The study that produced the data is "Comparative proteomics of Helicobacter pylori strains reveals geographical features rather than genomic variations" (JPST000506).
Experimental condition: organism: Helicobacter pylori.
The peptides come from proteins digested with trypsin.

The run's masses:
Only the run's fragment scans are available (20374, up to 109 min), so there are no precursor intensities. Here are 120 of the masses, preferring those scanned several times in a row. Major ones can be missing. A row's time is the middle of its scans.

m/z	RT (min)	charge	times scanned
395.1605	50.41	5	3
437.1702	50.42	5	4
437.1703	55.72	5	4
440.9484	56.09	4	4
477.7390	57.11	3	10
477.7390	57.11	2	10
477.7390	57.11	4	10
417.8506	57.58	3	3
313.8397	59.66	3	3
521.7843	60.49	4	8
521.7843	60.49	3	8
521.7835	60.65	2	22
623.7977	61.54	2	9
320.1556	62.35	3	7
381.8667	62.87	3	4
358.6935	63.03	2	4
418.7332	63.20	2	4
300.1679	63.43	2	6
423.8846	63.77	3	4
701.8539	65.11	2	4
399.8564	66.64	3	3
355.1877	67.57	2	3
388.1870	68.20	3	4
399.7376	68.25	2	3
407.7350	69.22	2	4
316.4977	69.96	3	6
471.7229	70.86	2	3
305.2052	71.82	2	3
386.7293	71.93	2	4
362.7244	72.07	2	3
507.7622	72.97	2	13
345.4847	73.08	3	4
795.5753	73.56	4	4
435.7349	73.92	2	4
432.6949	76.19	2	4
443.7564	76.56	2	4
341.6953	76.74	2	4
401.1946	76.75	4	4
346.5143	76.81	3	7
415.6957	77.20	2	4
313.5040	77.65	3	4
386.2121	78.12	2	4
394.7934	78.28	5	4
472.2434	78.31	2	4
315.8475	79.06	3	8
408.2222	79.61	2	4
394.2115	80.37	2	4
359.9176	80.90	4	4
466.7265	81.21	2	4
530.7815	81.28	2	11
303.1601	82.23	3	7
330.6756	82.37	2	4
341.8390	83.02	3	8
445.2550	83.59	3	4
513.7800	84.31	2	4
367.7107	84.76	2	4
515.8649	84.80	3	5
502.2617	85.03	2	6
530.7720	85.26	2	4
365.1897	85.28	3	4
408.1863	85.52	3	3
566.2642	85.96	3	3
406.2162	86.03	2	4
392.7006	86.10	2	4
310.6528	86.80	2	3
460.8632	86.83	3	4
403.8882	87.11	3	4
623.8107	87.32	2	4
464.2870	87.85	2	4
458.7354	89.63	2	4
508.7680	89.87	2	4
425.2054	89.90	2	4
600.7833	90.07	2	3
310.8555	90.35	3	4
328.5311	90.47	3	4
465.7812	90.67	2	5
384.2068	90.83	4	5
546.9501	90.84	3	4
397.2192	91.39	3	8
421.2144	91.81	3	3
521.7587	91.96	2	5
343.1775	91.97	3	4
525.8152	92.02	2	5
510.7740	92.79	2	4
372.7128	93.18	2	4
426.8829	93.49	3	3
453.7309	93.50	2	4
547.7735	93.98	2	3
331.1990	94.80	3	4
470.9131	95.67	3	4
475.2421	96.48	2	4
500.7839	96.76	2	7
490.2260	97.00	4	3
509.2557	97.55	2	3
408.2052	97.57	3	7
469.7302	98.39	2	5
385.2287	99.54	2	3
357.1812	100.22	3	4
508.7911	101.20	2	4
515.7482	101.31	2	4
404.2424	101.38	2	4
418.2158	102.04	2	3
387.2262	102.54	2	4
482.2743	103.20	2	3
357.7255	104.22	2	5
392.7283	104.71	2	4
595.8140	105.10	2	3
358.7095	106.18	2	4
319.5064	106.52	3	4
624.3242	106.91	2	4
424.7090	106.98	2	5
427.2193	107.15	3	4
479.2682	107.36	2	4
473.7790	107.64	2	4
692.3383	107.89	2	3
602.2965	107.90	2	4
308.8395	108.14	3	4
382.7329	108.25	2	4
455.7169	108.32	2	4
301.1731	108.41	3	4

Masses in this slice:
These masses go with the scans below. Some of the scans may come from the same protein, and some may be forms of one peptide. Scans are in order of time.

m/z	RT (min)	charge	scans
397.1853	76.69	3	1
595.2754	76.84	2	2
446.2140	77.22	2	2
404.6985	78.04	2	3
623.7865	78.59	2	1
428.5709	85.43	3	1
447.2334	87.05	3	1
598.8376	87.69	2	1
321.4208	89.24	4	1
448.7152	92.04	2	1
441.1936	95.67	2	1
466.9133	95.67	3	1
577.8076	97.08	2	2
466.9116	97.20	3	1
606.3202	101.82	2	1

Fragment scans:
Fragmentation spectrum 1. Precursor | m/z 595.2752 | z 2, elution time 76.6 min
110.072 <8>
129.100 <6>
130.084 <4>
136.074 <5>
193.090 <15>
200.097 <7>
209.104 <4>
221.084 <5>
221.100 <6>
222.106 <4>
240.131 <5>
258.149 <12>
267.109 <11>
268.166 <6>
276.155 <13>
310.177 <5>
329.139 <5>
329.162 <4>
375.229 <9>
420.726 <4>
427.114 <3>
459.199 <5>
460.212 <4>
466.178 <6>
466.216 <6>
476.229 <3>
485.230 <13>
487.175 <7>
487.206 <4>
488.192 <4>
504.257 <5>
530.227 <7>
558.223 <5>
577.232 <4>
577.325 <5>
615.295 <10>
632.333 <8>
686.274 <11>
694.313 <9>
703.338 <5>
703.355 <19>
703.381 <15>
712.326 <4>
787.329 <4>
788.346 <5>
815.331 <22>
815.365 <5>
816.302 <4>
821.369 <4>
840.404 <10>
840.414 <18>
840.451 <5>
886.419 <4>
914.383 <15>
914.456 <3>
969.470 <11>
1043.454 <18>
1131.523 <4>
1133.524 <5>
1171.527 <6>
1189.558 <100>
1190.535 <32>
Potential peptides:
* GYEHAQEVEK - secure, 99%
Identified fragments: 110.072 (imm H), 130.084 (y(1)-NH3), 136.074 (imm Y), 258.149 (y(2)-H2O), 276.155 (y(2)), 375.229 (y(3)), 476.229 (y(8)-H2O²⁺), 485.230 (y(8)²⁺), 504.257 (y(4)), 558.223 (b(5)), 615.295 (y(5)-NH3), 632.333 (y(5)), 686.274 (b(6)), 703.355 (y(6)), 787.329 (a(7)), 815.331 (b(7)), 840.414 (y(7)), 914.383 (b(8)), 969.470 (y(8)), 1043.454 (b(9))

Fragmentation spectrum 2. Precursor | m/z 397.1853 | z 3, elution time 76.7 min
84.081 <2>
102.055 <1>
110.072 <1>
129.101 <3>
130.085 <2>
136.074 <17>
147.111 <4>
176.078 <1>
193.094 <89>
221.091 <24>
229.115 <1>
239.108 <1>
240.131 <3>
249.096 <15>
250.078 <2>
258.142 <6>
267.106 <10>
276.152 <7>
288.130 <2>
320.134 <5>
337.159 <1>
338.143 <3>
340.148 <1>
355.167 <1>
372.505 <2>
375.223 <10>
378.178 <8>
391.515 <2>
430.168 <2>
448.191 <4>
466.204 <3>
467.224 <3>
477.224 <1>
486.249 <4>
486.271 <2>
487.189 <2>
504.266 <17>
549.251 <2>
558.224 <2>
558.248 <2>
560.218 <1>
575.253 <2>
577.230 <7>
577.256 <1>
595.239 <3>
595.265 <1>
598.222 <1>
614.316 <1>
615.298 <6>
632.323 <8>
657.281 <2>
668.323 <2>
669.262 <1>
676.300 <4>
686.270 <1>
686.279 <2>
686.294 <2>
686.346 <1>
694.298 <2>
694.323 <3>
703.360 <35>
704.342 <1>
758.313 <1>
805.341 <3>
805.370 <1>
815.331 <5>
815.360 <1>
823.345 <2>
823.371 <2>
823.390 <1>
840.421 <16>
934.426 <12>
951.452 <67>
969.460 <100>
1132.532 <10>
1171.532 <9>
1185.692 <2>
The same neutral mass as scan 1, in a different charge state and at about the same time. Recurring here: scan 1's b(7), y(2), y(3), y(4), y(5), y(6), y(7) and y(8).
Potential peptides:
* GYEHAQEVEK - secure, 99%
Identified fragments: 84.081 (imm K-NH3), 102.055 (imm E), 110.072 (imm H), 129.101 (y(1)-H2O), 130.085 (y(1)-NH3), 136.074 (imm Y), 147.111 (y(1)), 193.094 (a(2)), 221.091 (b(2)), 249.096 (internal-EH-H2O), 258.142 (y(2)-H2O), 267.106 (internal-EH), 276.152 (y(2)), 320.134 (internal-EHA-H2O), 337.159 (internal-HAQ), 338.143 (internal-EHA), 375.223 (y(3)), 378.178 (y(9)³⁺), 391.515 (p-NH3³⁺), 430.168 (internal-YEH), 466.204 (internal-EHAQ), 486.249 (y(4)-H2O), 487.189 (b(4)), 504.266 (y(4)), 558.224 (b(5)), 558.248 (y(9)-NH3²⁺), 614.316 (y(5)-H2O), 615.298 (y(5)-NH3), 632.323 (y(5)), 669.262 (b(6)-NH3), 686.294 (b(6)), 703.360 (y(6)), 815.331 (b(7)), 823.390 (y(7)-NH3), 840.421 (y(7)), 951.452 (y(8)-H2O), 969.460 (y(8)), 1132.532 (y(9))

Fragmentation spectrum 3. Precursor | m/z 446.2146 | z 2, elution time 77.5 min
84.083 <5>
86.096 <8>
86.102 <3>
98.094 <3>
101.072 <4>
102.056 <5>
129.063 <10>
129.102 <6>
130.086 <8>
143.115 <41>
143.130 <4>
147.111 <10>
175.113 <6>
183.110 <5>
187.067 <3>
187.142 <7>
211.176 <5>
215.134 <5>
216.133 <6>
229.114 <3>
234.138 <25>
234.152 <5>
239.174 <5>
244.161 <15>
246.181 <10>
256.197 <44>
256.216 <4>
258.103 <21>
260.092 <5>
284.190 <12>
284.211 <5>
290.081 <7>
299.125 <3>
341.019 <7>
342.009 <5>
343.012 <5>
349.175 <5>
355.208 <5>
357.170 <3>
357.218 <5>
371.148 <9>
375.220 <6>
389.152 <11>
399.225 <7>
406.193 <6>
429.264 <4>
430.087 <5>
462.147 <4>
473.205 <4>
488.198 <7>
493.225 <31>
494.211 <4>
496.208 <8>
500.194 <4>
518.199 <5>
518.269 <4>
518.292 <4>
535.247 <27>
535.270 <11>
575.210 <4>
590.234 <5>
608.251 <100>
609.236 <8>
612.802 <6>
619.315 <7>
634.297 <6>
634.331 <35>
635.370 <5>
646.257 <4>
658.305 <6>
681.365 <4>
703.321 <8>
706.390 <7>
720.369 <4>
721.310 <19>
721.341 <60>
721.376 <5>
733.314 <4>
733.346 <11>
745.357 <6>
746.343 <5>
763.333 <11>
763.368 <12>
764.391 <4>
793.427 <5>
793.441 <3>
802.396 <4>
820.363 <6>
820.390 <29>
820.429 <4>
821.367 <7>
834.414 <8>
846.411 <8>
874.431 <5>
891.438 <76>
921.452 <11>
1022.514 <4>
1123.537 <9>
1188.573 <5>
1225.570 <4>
Potential peptides:
* AGEVC(cam)EVK - secure, 99%
Identified fragments: 101.072 (a(2)), 129.063 (b(2)), 129.102 (y(1)-H2O), 130.086 (y(1)-NH3), 147.111 (y(1)), 246.181 (y(2)), 357.170 (b(4)), 357.218 (y(3)-H2O), 375.220 (y(3)), 535.247 (y(4)), 634.331 (y(5)), 646.257 (b(6)), 745.357 (y(6)-H2O), 746.343 (y(6)-NH3), 763.368 (y(6)), 820.390 (y(7))
Apparently also in the isolation window: ITTTSNTTYHAK (3+, m/z 446.56): 355.208 (y(3)), 518.269 (y(4)), 619.315 (y(5)), 720.369 (y(6)), 1123.537 (y(10))

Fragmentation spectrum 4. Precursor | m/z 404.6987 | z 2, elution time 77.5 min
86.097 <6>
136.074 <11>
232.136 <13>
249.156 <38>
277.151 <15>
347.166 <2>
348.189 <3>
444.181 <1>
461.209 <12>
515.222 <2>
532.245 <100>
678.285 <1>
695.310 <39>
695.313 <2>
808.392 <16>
Potential peptides:
* LYANDGR - secure, 99%
Identified fragments: 86.097 (imm L/I), 136.074 (imm Y), 232.136 (y(2)), 249.156 (a(2)), 277.151 (b(2)), 347.166 (y(3)), 348.189 (b(3)), 444.181 (y(4)-NH3), 461.209 (y(4)), 515.222 (y(5)-NH3), 532.245 (y(5)), 678.285 (y(6)-NH3), 695.310 (y(6)), 808.392 (p)

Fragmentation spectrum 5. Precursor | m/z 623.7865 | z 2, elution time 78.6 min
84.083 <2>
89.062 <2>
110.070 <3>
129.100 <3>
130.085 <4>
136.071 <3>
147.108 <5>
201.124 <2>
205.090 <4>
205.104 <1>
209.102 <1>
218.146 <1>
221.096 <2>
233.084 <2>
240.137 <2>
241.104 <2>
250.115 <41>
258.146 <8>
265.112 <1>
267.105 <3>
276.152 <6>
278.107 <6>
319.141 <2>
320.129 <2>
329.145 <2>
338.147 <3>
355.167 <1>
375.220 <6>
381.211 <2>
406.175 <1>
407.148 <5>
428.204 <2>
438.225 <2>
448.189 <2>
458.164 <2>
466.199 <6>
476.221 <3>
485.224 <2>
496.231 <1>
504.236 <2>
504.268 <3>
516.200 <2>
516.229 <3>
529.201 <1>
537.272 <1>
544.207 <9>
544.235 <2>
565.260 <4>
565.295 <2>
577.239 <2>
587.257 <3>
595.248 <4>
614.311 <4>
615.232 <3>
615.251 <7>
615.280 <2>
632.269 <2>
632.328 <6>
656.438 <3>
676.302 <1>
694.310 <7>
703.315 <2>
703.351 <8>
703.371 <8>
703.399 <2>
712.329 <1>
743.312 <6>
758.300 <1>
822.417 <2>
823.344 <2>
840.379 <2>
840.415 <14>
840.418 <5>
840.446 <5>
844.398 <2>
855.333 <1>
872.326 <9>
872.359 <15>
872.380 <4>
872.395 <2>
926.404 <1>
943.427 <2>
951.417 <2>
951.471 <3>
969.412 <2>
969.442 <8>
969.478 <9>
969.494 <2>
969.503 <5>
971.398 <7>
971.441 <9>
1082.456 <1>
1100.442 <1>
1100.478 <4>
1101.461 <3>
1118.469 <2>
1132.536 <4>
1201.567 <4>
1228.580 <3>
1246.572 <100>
Relative to scan 1, the neutral mass is about 57.02 Da heavier. Recurring here: that scan's y(2), y(3), y(4), y(5), y(6), y(7) and y(8). Shifted by that mass: scan 1's b(5) to 615.251, b(6) to 743.312, b(7) to 872.359, b(9) to 1100.478.
Potential peptides:
* (cam)-GYEHAQEVEK - probable, 85%
Identified fragments: 84.083 (imm K-NH3), 110.070 (imm H), 130.085 (y(1)-NH3), 250.115 (a(2)), 258.146 (y(2)-H2O), 276.152 (y(2)), 329.145 (internal-AQE), 338.147 (internal-EHA), 375.220 (y(3)), 476.221 (y(8)-H2O²⁺), 504.268 (y(4)), 544.207 (b(4)), 587.257 (a(5)), 614.311 (y(5)-H2O), 615.251 (b(5)), 615.280 (p-NH3²⁺), 632.328 (y(5)), 703.371 (y(6)), 743.312 (b(6)), 822.417 (y(7)-H2O), 840.418 (y(7)), 855.333 (b(7)-NH3), 872.359 (b(7)), 943.427 (a(8)), 951.471 (y(8)-H2O), 969.478 (y(8)), 971.441 (b(8)), 1082.456 (b(9)-H2O), 1100.478 (b(9)), 1132.536 (y(9)), 1246.572 (p)

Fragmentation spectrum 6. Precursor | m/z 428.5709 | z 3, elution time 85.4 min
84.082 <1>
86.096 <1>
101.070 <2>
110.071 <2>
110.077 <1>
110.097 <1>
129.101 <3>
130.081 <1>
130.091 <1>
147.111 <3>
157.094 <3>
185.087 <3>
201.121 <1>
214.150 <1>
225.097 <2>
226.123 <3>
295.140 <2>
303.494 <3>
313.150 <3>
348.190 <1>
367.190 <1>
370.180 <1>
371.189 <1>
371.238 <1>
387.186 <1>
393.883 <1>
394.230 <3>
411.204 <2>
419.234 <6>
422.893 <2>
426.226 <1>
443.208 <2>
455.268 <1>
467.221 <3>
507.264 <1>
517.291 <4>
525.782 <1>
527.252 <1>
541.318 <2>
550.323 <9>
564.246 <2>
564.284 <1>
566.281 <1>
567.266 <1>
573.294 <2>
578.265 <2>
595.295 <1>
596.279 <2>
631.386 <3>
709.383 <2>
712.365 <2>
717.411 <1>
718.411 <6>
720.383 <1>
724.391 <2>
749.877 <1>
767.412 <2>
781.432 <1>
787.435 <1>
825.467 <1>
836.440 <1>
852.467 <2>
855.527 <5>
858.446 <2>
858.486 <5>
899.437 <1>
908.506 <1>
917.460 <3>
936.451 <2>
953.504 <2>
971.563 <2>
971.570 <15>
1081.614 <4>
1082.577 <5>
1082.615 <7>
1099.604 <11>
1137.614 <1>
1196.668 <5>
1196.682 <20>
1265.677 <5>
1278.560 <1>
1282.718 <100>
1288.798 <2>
Potential peptides:
* SPQLANRPTATK - secure, 99%
Identified fragments: 86.096 (imm L/I), 101.070 (imm Q), 129.101 (y(1)-H2O), 147.111 (y(1)), 157.094 (a(2)), 295.140 (b(3)-H2O), 313.150 (b(3)), 371.189 (internal-PTAT), 394.230 (y(7)²⁺), 422.893 (p-NH3³⁺), 426.226 (b(4)), 455.268 (internal-LANR), 517.291 (y(5)), 541.318 (y(10)-H2O²⁺), 550.323 (y(10)²⁺), 767.412 (b(7)), 787.435 (y(7)), 858.486 (y(8)), 971.563 (y(9)), 1081.614 (y(10)-H2O), 1082.577 (y(10)-NH3), 1099.604 (y(10)), 1137.614 (b(11)), 1196.668 (y(11))

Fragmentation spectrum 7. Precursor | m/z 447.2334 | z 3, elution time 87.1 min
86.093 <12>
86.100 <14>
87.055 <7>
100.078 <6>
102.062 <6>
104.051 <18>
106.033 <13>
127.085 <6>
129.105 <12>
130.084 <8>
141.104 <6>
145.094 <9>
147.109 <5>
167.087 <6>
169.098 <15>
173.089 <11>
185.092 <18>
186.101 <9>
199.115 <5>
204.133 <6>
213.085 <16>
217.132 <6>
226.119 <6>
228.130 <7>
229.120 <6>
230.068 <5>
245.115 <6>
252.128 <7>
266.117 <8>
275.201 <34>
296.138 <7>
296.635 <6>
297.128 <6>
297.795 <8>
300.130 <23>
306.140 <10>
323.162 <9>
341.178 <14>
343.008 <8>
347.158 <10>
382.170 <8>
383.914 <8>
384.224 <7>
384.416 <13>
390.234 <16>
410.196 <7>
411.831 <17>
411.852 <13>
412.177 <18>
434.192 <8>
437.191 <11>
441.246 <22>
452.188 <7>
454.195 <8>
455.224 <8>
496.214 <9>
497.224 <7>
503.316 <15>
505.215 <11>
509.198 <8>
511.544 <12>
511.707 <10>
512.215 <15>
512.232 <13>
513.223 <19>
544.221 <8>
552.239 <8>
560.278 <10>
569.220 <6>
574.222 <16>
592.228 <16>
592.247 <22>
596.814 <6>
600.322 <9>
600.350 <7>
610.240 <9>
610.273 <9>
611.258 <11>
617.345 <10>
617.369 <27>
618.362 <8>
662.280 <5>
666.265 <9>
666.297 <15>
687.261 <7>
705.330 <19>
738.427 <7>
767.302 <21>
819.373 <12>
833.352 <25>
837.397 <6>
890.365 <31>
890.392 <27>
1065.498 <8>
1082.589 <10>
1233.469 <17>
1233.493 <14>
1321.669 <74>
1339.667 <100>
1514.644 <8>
Potential peptides:
* EQH(cam)ASLNLDKK - outside chance, 20%
* (cam)-EQHASLNLDKK - outside chance, 15%
The peaks do not settle the modification site.
Identified fragments (first sequence): 87.055 (imm N), 130.084 (y(1)-NH3), 390.234 (y(3)), 410.196 (b(7)-H2O²⁺), 452.188 (b(3)), 503.316 (y(4)), 505.215 (b(4)-H2O), 592.247 (b(5)-H2O), 596.814 (y(10)-H2O²⁺), 617.369 (y(5)), 705.330 (b(6)-H2O), 819.373 (b(7)-H2O), 837.397 (b(7)), 1065.498 (b(9)), 1082.589 (y(9))

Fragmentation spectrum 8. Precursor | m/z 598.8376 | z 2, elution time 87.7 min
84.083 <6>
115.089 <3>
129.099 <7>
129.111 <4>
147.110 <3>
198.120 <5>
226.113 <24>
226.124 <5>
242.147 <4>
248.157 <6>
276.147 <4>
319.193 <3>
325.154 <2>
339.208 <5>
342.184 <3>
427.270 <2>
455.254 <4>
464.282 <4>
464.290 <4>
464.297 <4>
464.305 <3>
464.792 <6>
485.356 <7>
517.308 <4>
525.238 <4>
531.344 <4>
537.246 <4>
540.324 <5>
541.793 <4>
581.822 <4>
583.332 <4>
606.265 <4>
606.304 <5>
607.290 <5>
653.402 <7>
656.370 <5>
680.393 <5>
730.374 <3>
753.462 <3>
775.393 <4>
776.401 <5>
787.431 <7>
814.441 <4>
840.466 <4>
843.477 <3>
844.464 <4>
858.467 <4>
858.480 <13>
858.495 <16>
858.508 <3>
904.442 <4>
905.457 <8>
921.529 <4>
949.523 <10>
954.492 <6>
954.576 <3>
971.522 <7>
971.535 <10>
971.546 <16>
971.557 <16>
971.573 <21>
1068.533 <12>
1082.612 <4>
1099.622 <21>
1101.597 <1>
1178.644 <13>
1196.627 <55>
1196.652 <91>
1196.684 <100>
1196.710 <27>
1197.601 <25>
Relative to scan 6, this peptide measures about 87.03 Da lighter. Recurring here: scan 6's y(7), y(8), y(9) and y(10). Moved by the same mass: scan 6's b(7) to 680.393 (b(6) here).
Potential peptides:
* PQLANRPTATK - secure, 99%
Identified fragments: 198.120 (a(2)), 248.157 (y(2)), 319.193 (y(3)), 339.208 (b(3)), 541.793 (y(10)-NH3²⁺), 656.370 (y(6)-NH3), 680.393 (b(6)), 787.431 (y(7)), 840.466 (y(8)-H2O), 858.480 (y(8)), 921.529 (a(9)), 949.523 (b(9)), 971.557 (y(9)), 1082.612 (y(10)-NH3), 1099.622 (y(10))

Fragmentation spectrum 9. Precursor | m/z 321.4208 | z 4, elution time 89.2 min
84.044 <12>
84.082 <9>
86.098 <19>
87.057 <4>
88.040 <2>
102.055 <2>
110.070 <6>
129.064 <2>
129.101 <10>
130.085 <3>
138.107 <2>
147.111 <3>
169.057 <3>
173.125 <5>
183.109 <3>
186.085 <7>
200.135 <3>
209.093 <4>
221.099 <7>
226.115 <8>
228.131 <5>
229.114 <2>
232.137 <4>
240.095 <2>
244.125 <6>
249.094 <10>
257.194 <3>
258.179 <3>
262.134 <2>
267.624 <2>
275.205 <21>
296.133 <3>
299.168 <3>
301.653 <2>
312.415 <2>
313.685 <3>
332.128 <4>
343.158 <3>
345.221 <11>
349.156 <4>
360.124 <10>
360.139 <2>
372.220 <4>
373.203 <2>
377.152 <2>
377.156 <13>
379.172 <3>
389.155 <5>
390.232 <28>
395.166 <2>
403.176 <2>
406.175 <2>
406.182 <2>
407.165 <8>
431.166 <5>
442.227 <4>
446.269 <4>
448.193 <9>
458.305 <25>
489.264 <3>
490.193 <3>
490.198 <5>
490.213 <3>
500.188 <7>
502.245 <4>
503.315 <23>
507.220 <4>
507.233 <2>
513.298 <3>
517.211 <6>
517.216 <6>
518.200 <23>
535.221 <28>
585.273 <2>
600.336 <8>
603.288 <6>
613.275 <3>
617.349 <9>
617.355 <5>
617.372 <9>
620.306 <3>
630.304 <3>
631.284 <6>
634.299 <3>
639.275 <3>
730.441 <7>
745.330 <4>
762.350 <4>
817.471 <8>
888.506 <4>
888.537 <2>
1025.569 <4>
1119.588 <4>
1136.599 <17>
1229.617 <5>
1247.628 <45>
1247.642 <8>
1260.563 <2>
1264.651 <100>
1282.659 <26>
Potential peptides:
* EQHASLNLDKK - secure, 99%
Identified fragments: 84.044 (imm E-H2O), 84.082 (imm K-NH3), 86.098 (imm L/I), 88.040 (imm D), 102.055 (a(1)), 110.070 (imm H), 129.101 (y(1)-H2O), 130.085 (y(1)-NH3), 138.107 (y(2)²⁺), 147.111 (y(1)), 240.095 (b(2)-H2O), 257.194 (y(2)-H2O), 258.179 (y(2)-NH3), 275.205 (y(2)), 296.133 (internal-HAS), 343.158 (internal-NLD), 372.220 (y(3)-H2O), 373.203 (y(3)-NH3), 377.156 (b(3)-H2O), 390.232 (y(3)), 395.166 (b(3)), 448.193 (b(4)-H2O), 503.315 (y(4)), 513.298 (y(9)²⁺), 535.221 (b(5)-H2O), 600.336 (y(5)-NH3), 617.355 (y(5)), 730.441 (y(6)), 762.350 (b(7)-H2O), 817.471 (y(7)), 888.506 (y(8)), 1025.569 (y(9)), 1136.599 (y(10)-NH3), 1282.659 (p)

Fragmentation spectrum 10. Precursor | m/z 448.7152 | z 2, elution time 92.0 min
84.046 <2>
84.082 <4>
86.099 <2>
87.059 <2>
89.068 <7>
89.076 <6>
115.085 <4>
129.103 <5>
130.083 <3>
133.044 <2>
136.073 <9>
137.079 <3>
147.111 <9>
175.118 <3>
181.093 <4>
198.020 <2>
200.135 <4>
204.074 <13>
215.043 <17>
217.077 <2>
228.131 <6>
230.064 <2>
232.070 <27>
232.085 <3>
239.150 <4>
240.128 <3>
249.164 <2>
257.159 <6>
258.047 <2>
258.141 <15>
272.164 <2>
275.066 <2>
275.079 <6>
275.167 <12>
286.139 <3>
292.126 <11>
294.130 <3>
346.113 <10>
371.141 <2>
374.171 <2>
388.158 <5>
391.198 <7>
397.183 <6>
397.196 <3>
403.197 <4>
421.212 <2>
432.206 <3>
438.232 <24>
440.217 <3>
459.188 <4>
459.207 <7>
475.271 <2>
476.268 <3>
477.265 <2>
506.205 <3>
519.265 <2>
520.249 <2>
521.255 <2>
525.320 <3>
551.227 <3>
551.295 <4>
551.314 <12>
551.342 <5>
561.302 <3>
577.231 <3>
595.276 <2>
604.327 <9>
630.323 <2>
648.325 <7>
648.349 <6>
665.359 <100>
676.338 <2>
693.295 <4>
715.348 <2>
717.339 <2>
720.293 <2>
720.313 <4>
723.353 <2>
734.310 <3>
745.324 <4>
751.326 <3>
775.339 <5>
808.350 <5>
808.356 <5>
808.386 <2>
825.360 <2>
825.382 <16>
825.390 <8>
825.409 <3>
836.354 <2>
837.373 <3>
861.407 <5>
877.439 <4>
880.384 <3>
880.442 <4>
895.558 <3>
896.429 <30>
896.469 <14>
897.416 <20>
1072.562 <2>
Potential peptides:
* AC(cam)NLYQK - secure, 99%
Identified fragments: 86.099 (imm L/I), 136.073 (imm Y), 147.111 (y(1)), 232.070 (b(2)), 257.159 (y(2)-H2O), 258.141 (y(2)-NH3), 275.167 (y(2)), 346.113 (b(3)), 421.212 (y(3)-NH3), 438.232 (y(3)), 459.207 (b(4)), 551.227 (internal-C(cam)NLY), 551.314 (y(4)), 648.325 (y(5)-NH3), 665.359 (y(5)), 808.356 (y(6)-NH3), 825.390 (y(6))

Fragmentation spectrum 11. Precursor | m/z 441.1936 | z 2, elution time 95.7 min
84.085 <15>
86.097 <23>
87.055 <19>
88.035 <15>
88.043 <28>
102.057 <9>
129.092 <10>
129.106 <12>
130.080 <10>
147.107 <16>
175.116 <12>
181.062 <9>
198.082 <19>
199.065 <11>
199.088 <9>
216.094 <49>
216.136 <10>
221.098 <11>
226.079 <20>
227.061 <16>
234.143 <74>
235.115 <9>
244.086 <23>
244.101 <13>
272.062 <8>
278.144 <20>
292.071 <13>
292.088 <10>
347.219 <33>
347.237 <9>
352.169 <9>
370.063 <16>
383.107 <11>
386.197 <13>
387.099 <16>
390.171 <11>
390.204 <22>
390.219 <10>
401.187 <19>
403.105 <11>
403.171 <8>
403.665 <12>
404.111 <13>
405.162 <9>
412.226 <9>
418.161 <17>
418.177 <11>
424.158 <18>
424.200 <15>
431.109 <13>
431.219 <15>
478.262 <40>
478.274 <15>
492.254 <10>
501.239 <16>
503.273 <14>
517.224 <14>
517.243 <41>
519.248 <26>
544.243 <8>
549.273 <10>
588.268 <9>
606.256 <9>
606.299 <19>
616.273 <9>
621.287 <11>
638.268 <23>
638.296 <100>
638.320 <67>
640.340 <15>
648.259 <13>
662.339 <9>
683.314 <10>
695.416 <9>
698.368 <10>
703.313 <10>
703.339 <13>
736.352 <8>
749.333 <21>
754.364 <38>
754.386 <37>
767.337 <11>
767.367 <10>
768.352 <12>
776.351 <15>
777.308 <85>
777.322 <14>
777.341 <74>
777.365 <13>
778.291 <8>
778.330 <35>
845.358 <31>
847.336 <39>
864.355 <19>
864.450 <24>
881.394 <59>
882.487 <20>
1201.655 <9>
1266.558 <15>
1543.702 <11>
Potential peptides:
* NEC(cam)MLSK - probable, 95%
Identified fragments: 86.097 (imm L/I), 87.055 (a(1)), 216.094 (a(2)), 216.136 (y(2)-H2O), 226.079 (b(2)-H2O), 234.143 (y(2)), 387.099 (b(3)-NH3), 478.262 (y(4)), 638.296 (y(5)), 749.333 (y(6)-H2O), 767.337 (y(6))

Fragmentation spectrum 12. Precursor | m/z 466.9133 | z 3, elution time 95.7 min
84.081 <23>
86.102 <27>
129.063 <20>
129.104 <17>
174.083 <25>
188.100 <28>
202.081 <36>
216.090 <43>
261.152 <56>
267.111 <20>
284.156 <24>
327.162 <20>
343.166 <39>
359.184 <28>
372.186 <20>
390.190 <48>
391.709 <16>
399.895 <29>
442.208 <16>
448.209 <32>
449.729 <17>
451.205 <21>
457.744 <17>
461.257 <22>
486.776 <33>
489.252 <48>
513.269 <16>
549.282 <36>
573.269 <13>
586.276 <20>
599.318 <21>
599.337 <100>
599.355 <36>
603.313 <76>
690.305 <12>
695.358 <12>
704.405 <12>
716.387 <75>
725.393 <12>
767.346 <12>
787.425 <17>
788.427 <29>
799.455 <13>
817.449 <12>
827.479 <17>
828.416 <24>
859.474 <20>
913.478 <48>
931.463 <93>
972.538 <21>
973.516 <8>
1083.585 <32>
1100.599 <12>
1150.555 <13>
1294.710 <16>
Potential peptides:
* NSPQLAN(deam)RPTATK - favoured, 70%
Identified fragments: 84.081 (imm K-NH3), 202.081 (b(2)), 486.776 (y(9)²⁺), 599.337 (y(11)²⁺), 788.427 (y(7)), 859.474 (y(8)), 972.538 (y(9)), 1083.585 (y(10)-NH3), 1100.599 (y(10))

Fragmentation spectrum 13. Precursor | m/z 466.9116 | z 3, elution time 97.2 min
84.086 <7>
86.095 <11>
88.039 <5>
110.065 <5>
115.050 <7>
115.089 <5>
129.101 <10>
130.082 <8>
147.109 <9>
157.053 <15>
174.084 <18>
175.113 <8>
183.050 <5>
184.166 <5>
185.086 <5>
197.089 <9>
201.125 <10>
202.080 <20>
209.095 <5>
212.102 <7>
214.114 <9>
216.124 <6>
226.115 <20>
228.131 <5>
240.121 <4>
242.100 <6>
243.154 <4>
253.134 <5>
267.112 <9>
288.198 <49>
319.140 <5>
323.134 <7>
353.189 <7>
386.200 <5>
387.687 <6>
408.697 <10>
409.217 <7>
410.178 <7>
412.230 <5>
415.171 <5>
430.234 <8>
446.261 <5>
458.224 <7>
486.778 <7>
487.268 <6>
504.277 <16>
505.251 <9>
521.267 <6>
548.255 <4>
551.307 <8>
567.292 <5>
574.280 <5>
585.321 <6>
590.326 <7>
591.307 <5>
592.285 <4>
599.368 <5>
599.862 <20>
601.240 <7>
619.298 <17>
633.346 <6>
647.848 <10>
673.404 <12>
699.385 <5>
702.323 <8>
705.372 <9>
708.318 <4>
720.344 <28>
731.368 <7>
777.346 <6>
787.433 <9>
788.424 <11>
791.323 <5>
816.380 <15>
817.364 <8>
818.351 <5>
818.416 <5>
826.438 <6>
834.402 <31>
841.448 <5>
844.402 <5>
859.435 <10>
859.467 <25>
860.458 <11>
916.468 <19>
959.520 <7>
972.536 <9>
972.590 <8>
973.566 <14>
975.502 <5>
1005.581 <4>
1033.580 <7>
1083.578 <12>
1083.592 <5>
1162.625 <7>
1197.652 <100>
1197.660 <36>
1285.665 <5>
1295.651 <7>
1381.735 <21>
Potential peptides:
* NSPQLAS(fo)RPTATK - uncertain, 40%
Identified fragments: 86.095 (imm L/I), 129.101 (y(1)-H2O), 174.084 (a(2)), 202.080 (b(2)), 386.200 (y(7)-NH3²⁺), 430.234 (y(8)²⁺), 486.778 (y(9)²⁺), 567.292 (b(11)-H2O²⁺), 590.326 (y(11)-H2O²⁺), 673.404 (y(6)), 708.318 (b(7)-H2O), 788.424 (y(7)), 841.448 (y(8)-H2O), 859.467 (y(8)), 972.536 (y(9)), 1083.578 (y(10)-NH3), 1197.660 (y(11))

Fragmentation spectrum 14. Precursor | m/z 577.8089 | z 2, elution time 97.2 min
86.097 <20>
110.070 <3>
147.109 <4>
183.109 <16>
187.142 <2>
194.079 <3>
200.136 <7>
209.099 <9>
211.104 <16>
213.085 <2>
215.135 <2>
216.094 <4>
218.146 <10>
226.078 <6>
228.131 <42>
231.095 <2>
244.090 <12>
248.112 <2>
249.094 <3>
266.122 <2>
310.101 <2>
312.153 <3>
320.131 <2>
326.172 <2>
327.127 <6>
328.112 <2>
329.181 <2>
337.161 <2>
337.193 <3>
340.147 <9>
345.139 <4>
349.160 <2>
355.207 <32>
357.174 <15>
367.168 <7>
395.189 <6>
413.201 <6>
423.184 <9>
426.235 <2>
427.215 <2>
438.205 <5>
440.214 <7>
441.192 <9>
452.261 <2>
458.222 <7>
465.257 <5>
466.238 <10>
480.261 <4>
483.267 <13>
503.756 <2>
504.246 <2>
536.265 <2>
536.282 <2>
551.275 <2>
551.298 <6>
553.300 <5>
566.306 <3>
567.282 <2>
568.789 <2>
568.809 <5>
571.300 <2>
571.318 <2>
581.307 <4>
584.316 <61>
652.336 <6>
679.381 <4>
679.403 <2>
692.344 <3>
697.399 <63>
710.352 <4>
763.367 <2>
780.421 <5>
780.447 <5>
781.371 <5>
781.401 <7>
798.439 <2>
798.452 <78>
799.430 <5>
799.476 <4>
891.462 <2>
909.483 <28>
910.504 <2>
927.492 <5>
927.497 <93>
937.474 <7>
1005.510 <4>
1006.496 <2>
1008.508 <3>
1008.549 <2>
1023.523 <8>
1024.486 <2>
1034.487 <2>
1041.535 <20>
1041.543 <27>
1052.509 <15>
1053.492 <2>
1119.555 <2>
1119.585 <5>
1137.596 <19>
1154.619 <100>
Potential peptides:
* LNETLTQHAK - secure, 99%
Identified fragments: 86.097 (imm L/I), 110.070 (imm H), 200.136 (a(2)), 211.104 (b(2)-NH3), 218.146 (y(2)), 228.131 (b(2)), 266.122 (internal-QH), 327.127 (internal-NET-H2O), 329.181 (a(3)), 337.161 (internal-QHA), 340.147 (b(3)-NH3), 345.139 (internal-NET), 355.207 (y(3)), 357.174 (b(3)), 438.205 (internal-TQHA), 440.214 (b(4)-H2O), 441.192 (b(4)-NH3), 458.222 (b(4)), 465.257 (y(4)-H2O), 466.238 (y(4)-NH3), 483.267 (y(4)), 553.300 (b(5)-H2O), 566.306 (y(5)-H2O), 567.282 (y(5)-NH3), 568.809 (p-H2O²⁺), 571.300 (b(5)), 584.316 (y(5)), 679.381 (y(6)-H2O), 697.399 (y(6)), 780.447 (y(7)-H2O), 798.452 (y(7)), 909.483 (y(8)-H2O), 927.492 (y(8)), 937.474 (b(8)), 1008.508 (b(9)), 1023.523 (y(9)-H2O), 1024.486 (y(9)-NH3), 1041.535 (y(9)), 1154.619 (p)

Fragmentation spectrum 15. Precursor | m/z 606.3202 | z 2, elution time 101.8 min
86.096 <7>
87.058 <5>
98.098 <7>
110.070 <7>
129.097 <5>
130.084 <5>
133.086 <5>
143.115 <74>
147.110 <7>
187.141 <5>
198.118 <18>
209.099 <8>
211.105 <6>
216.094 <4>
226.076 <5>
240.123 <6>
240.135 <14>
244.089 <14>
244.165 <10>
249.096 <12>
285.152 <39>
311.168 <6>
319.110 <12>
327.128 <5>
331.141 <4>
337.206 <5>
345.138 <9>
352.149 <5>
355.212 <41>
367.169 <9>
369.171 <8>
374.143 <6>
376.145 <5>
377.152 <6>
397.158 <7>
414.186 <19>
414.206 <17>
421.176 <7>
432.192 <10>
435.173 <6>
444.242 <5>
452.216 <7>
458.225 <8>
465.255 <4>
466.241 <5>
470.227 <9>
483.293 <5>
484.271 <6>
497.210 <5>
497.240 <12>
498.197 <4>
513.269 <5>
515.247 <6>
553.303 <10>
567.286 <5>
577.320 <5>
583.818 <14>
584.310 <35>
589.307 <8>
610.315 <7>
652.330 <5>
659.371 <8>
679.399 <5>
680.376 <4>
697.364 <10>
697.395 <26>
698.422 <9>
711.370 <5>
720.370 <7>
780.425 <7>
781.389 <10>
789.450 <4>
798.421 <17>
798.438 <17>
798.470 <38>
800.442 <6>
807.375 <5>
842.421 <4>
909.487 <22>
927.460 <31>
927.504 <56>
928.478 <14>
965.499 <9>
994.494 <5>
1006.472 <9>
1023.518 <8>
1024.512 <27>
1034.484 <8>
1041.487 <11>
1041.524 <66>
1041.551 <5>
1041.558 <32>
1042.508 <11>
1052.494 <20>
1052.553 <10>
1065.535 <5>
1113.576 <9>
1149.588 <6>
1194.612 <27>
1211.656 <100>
Against scan 14, this peptide measures about 57.02 Da heavier. Recurring here: scan 14's y(3), y(5), y(6), y(7), y(8) and y(9). Shifted by that mass: scan 14's b(2) to 285.152, b(3) to 414.206, b(4) to 515.247, b(8) to 994.494, b(9) to 1065.535.
Potential peptides:
* (cam)-LNETLTQHAK - probable, 85%
Identified fragments: 86.096 (imm L/I), 110.070 (imm H), 130.084 (y(1)-NH3), 143.115 (a(1)), 147.110 (y(1)), 244.089 (internal-NE), 285.152 (b(2)), 327.128 (internal-NET-H2O), 345.138 (internal-NET), 355.212 (y(3)), 367.169 (internal-TQH), 414.206 (b(3)), 444.242 (internal-TLTQ), 458.225 (internal-NETL), 465.255 (y(4)-H2O), 466.241 (y(4)-NH3), 497.240 (b(4)-H2O), 515.247 (b(4)), 567.286 (y(5)-NH3), 584.310 (y(5)), 610.315 (b(5)-H2O), 679.399 (y(6)-H2O), 680.376 (y(6)-NH3), 697.395 (y(6)), 711.370 (b(6)-H2O), 780.425 (y(7)-H2O), 798.438 (y(7)), 909.487 (y(8)-H2O), 927.504 (y(8)), 994.494 (b(8)), 1023.518 (y(9)-H2O), 1024.512 (y(9)-NH3), 1041.524 (y(9)), 1065.535 (b(9))

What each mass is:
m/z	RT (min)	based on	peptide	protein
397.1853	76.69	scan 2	GYEHAQEVEK	a variant or close relative of NAD(P)H-dependent oxidoreductase (A0A5M8VN75)
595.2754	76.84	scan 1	GYEHAQEVEK	a variant or close relative of NAD(P)H-dependent oxidoreductase (A0A5M8VN75)
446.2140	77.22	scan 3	AGEVC(cam)EVK	rplI
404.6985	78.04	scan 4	LYANDGR	a variant or close relative of NAD(P)H-dependent oxidoreductase (A0A5M8VN75)
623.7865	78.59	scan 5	(cam)-GYEHAQEVEK	a variant or close relative of NAD(P)H-dependent oxidoreductase (A0A5M8VN75)
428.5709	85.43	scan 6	SPQLANRPTATK	Membrane protein (A0A1A9H8U9)
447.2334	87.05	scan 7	EQH(cam)ASLNLDKK (only a guess)	rplI, if the peptide is right
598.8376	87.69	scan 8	PQLANRPTATK	Membrane protein (A0A1A9H8U9)
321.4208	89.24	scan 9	EQHASLNLDKK	rplI
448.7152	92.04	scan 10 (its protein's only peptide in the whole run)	AC(cam)NLYQK	N-acetyltransferase 8-like protein (A0A7G1HP29) (rests on one peptide)
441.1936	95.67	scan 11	NEC(cam)MLSK	hom
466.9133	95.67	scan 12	NSPQLAN(deam)RPTATK (uncertain)	Membrane protein (A0A1A9H8U9), if the peptide is right
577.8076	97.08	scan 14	LNETLTQHAK	a variant or close relative of NAD(P)H-dependent oxidoreductase (A0A5M8VN75)
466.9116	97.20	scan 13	NSPQLAS(fo)RPTATK (only a guess)	a variant or close relative of Membrane protein (A0A1A9H8U9), if the peptide is right
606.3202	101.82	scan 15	(cam)-LNETLTQHAK	a variant or close relative of NAD(P)H-dependent oxidoreductase (A0A5M8VN75)

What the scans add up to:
- Scans 1, 2, 4, 5, 14 and 15: 3 peptides of NAD(P)H-dependent oxidoreductase (F7218_07480, A0A5M8VN75) or of its close relatives.
- Scans 3 and 9: 2 peptides of Large ribosomal subunit protein bL9 (rplI, A0AB74KPF0). These scans cover residues 16-23 and 105-115 of its 150 residues. Scan 7 may belong here too.
- Scans 6 and 8: 2 peptides of Membrane protein (AA973_04150, A0A1A9H8U9). These scans cover residues 446-457 of its 522 residues. Scans 12 and 13 may belong here too.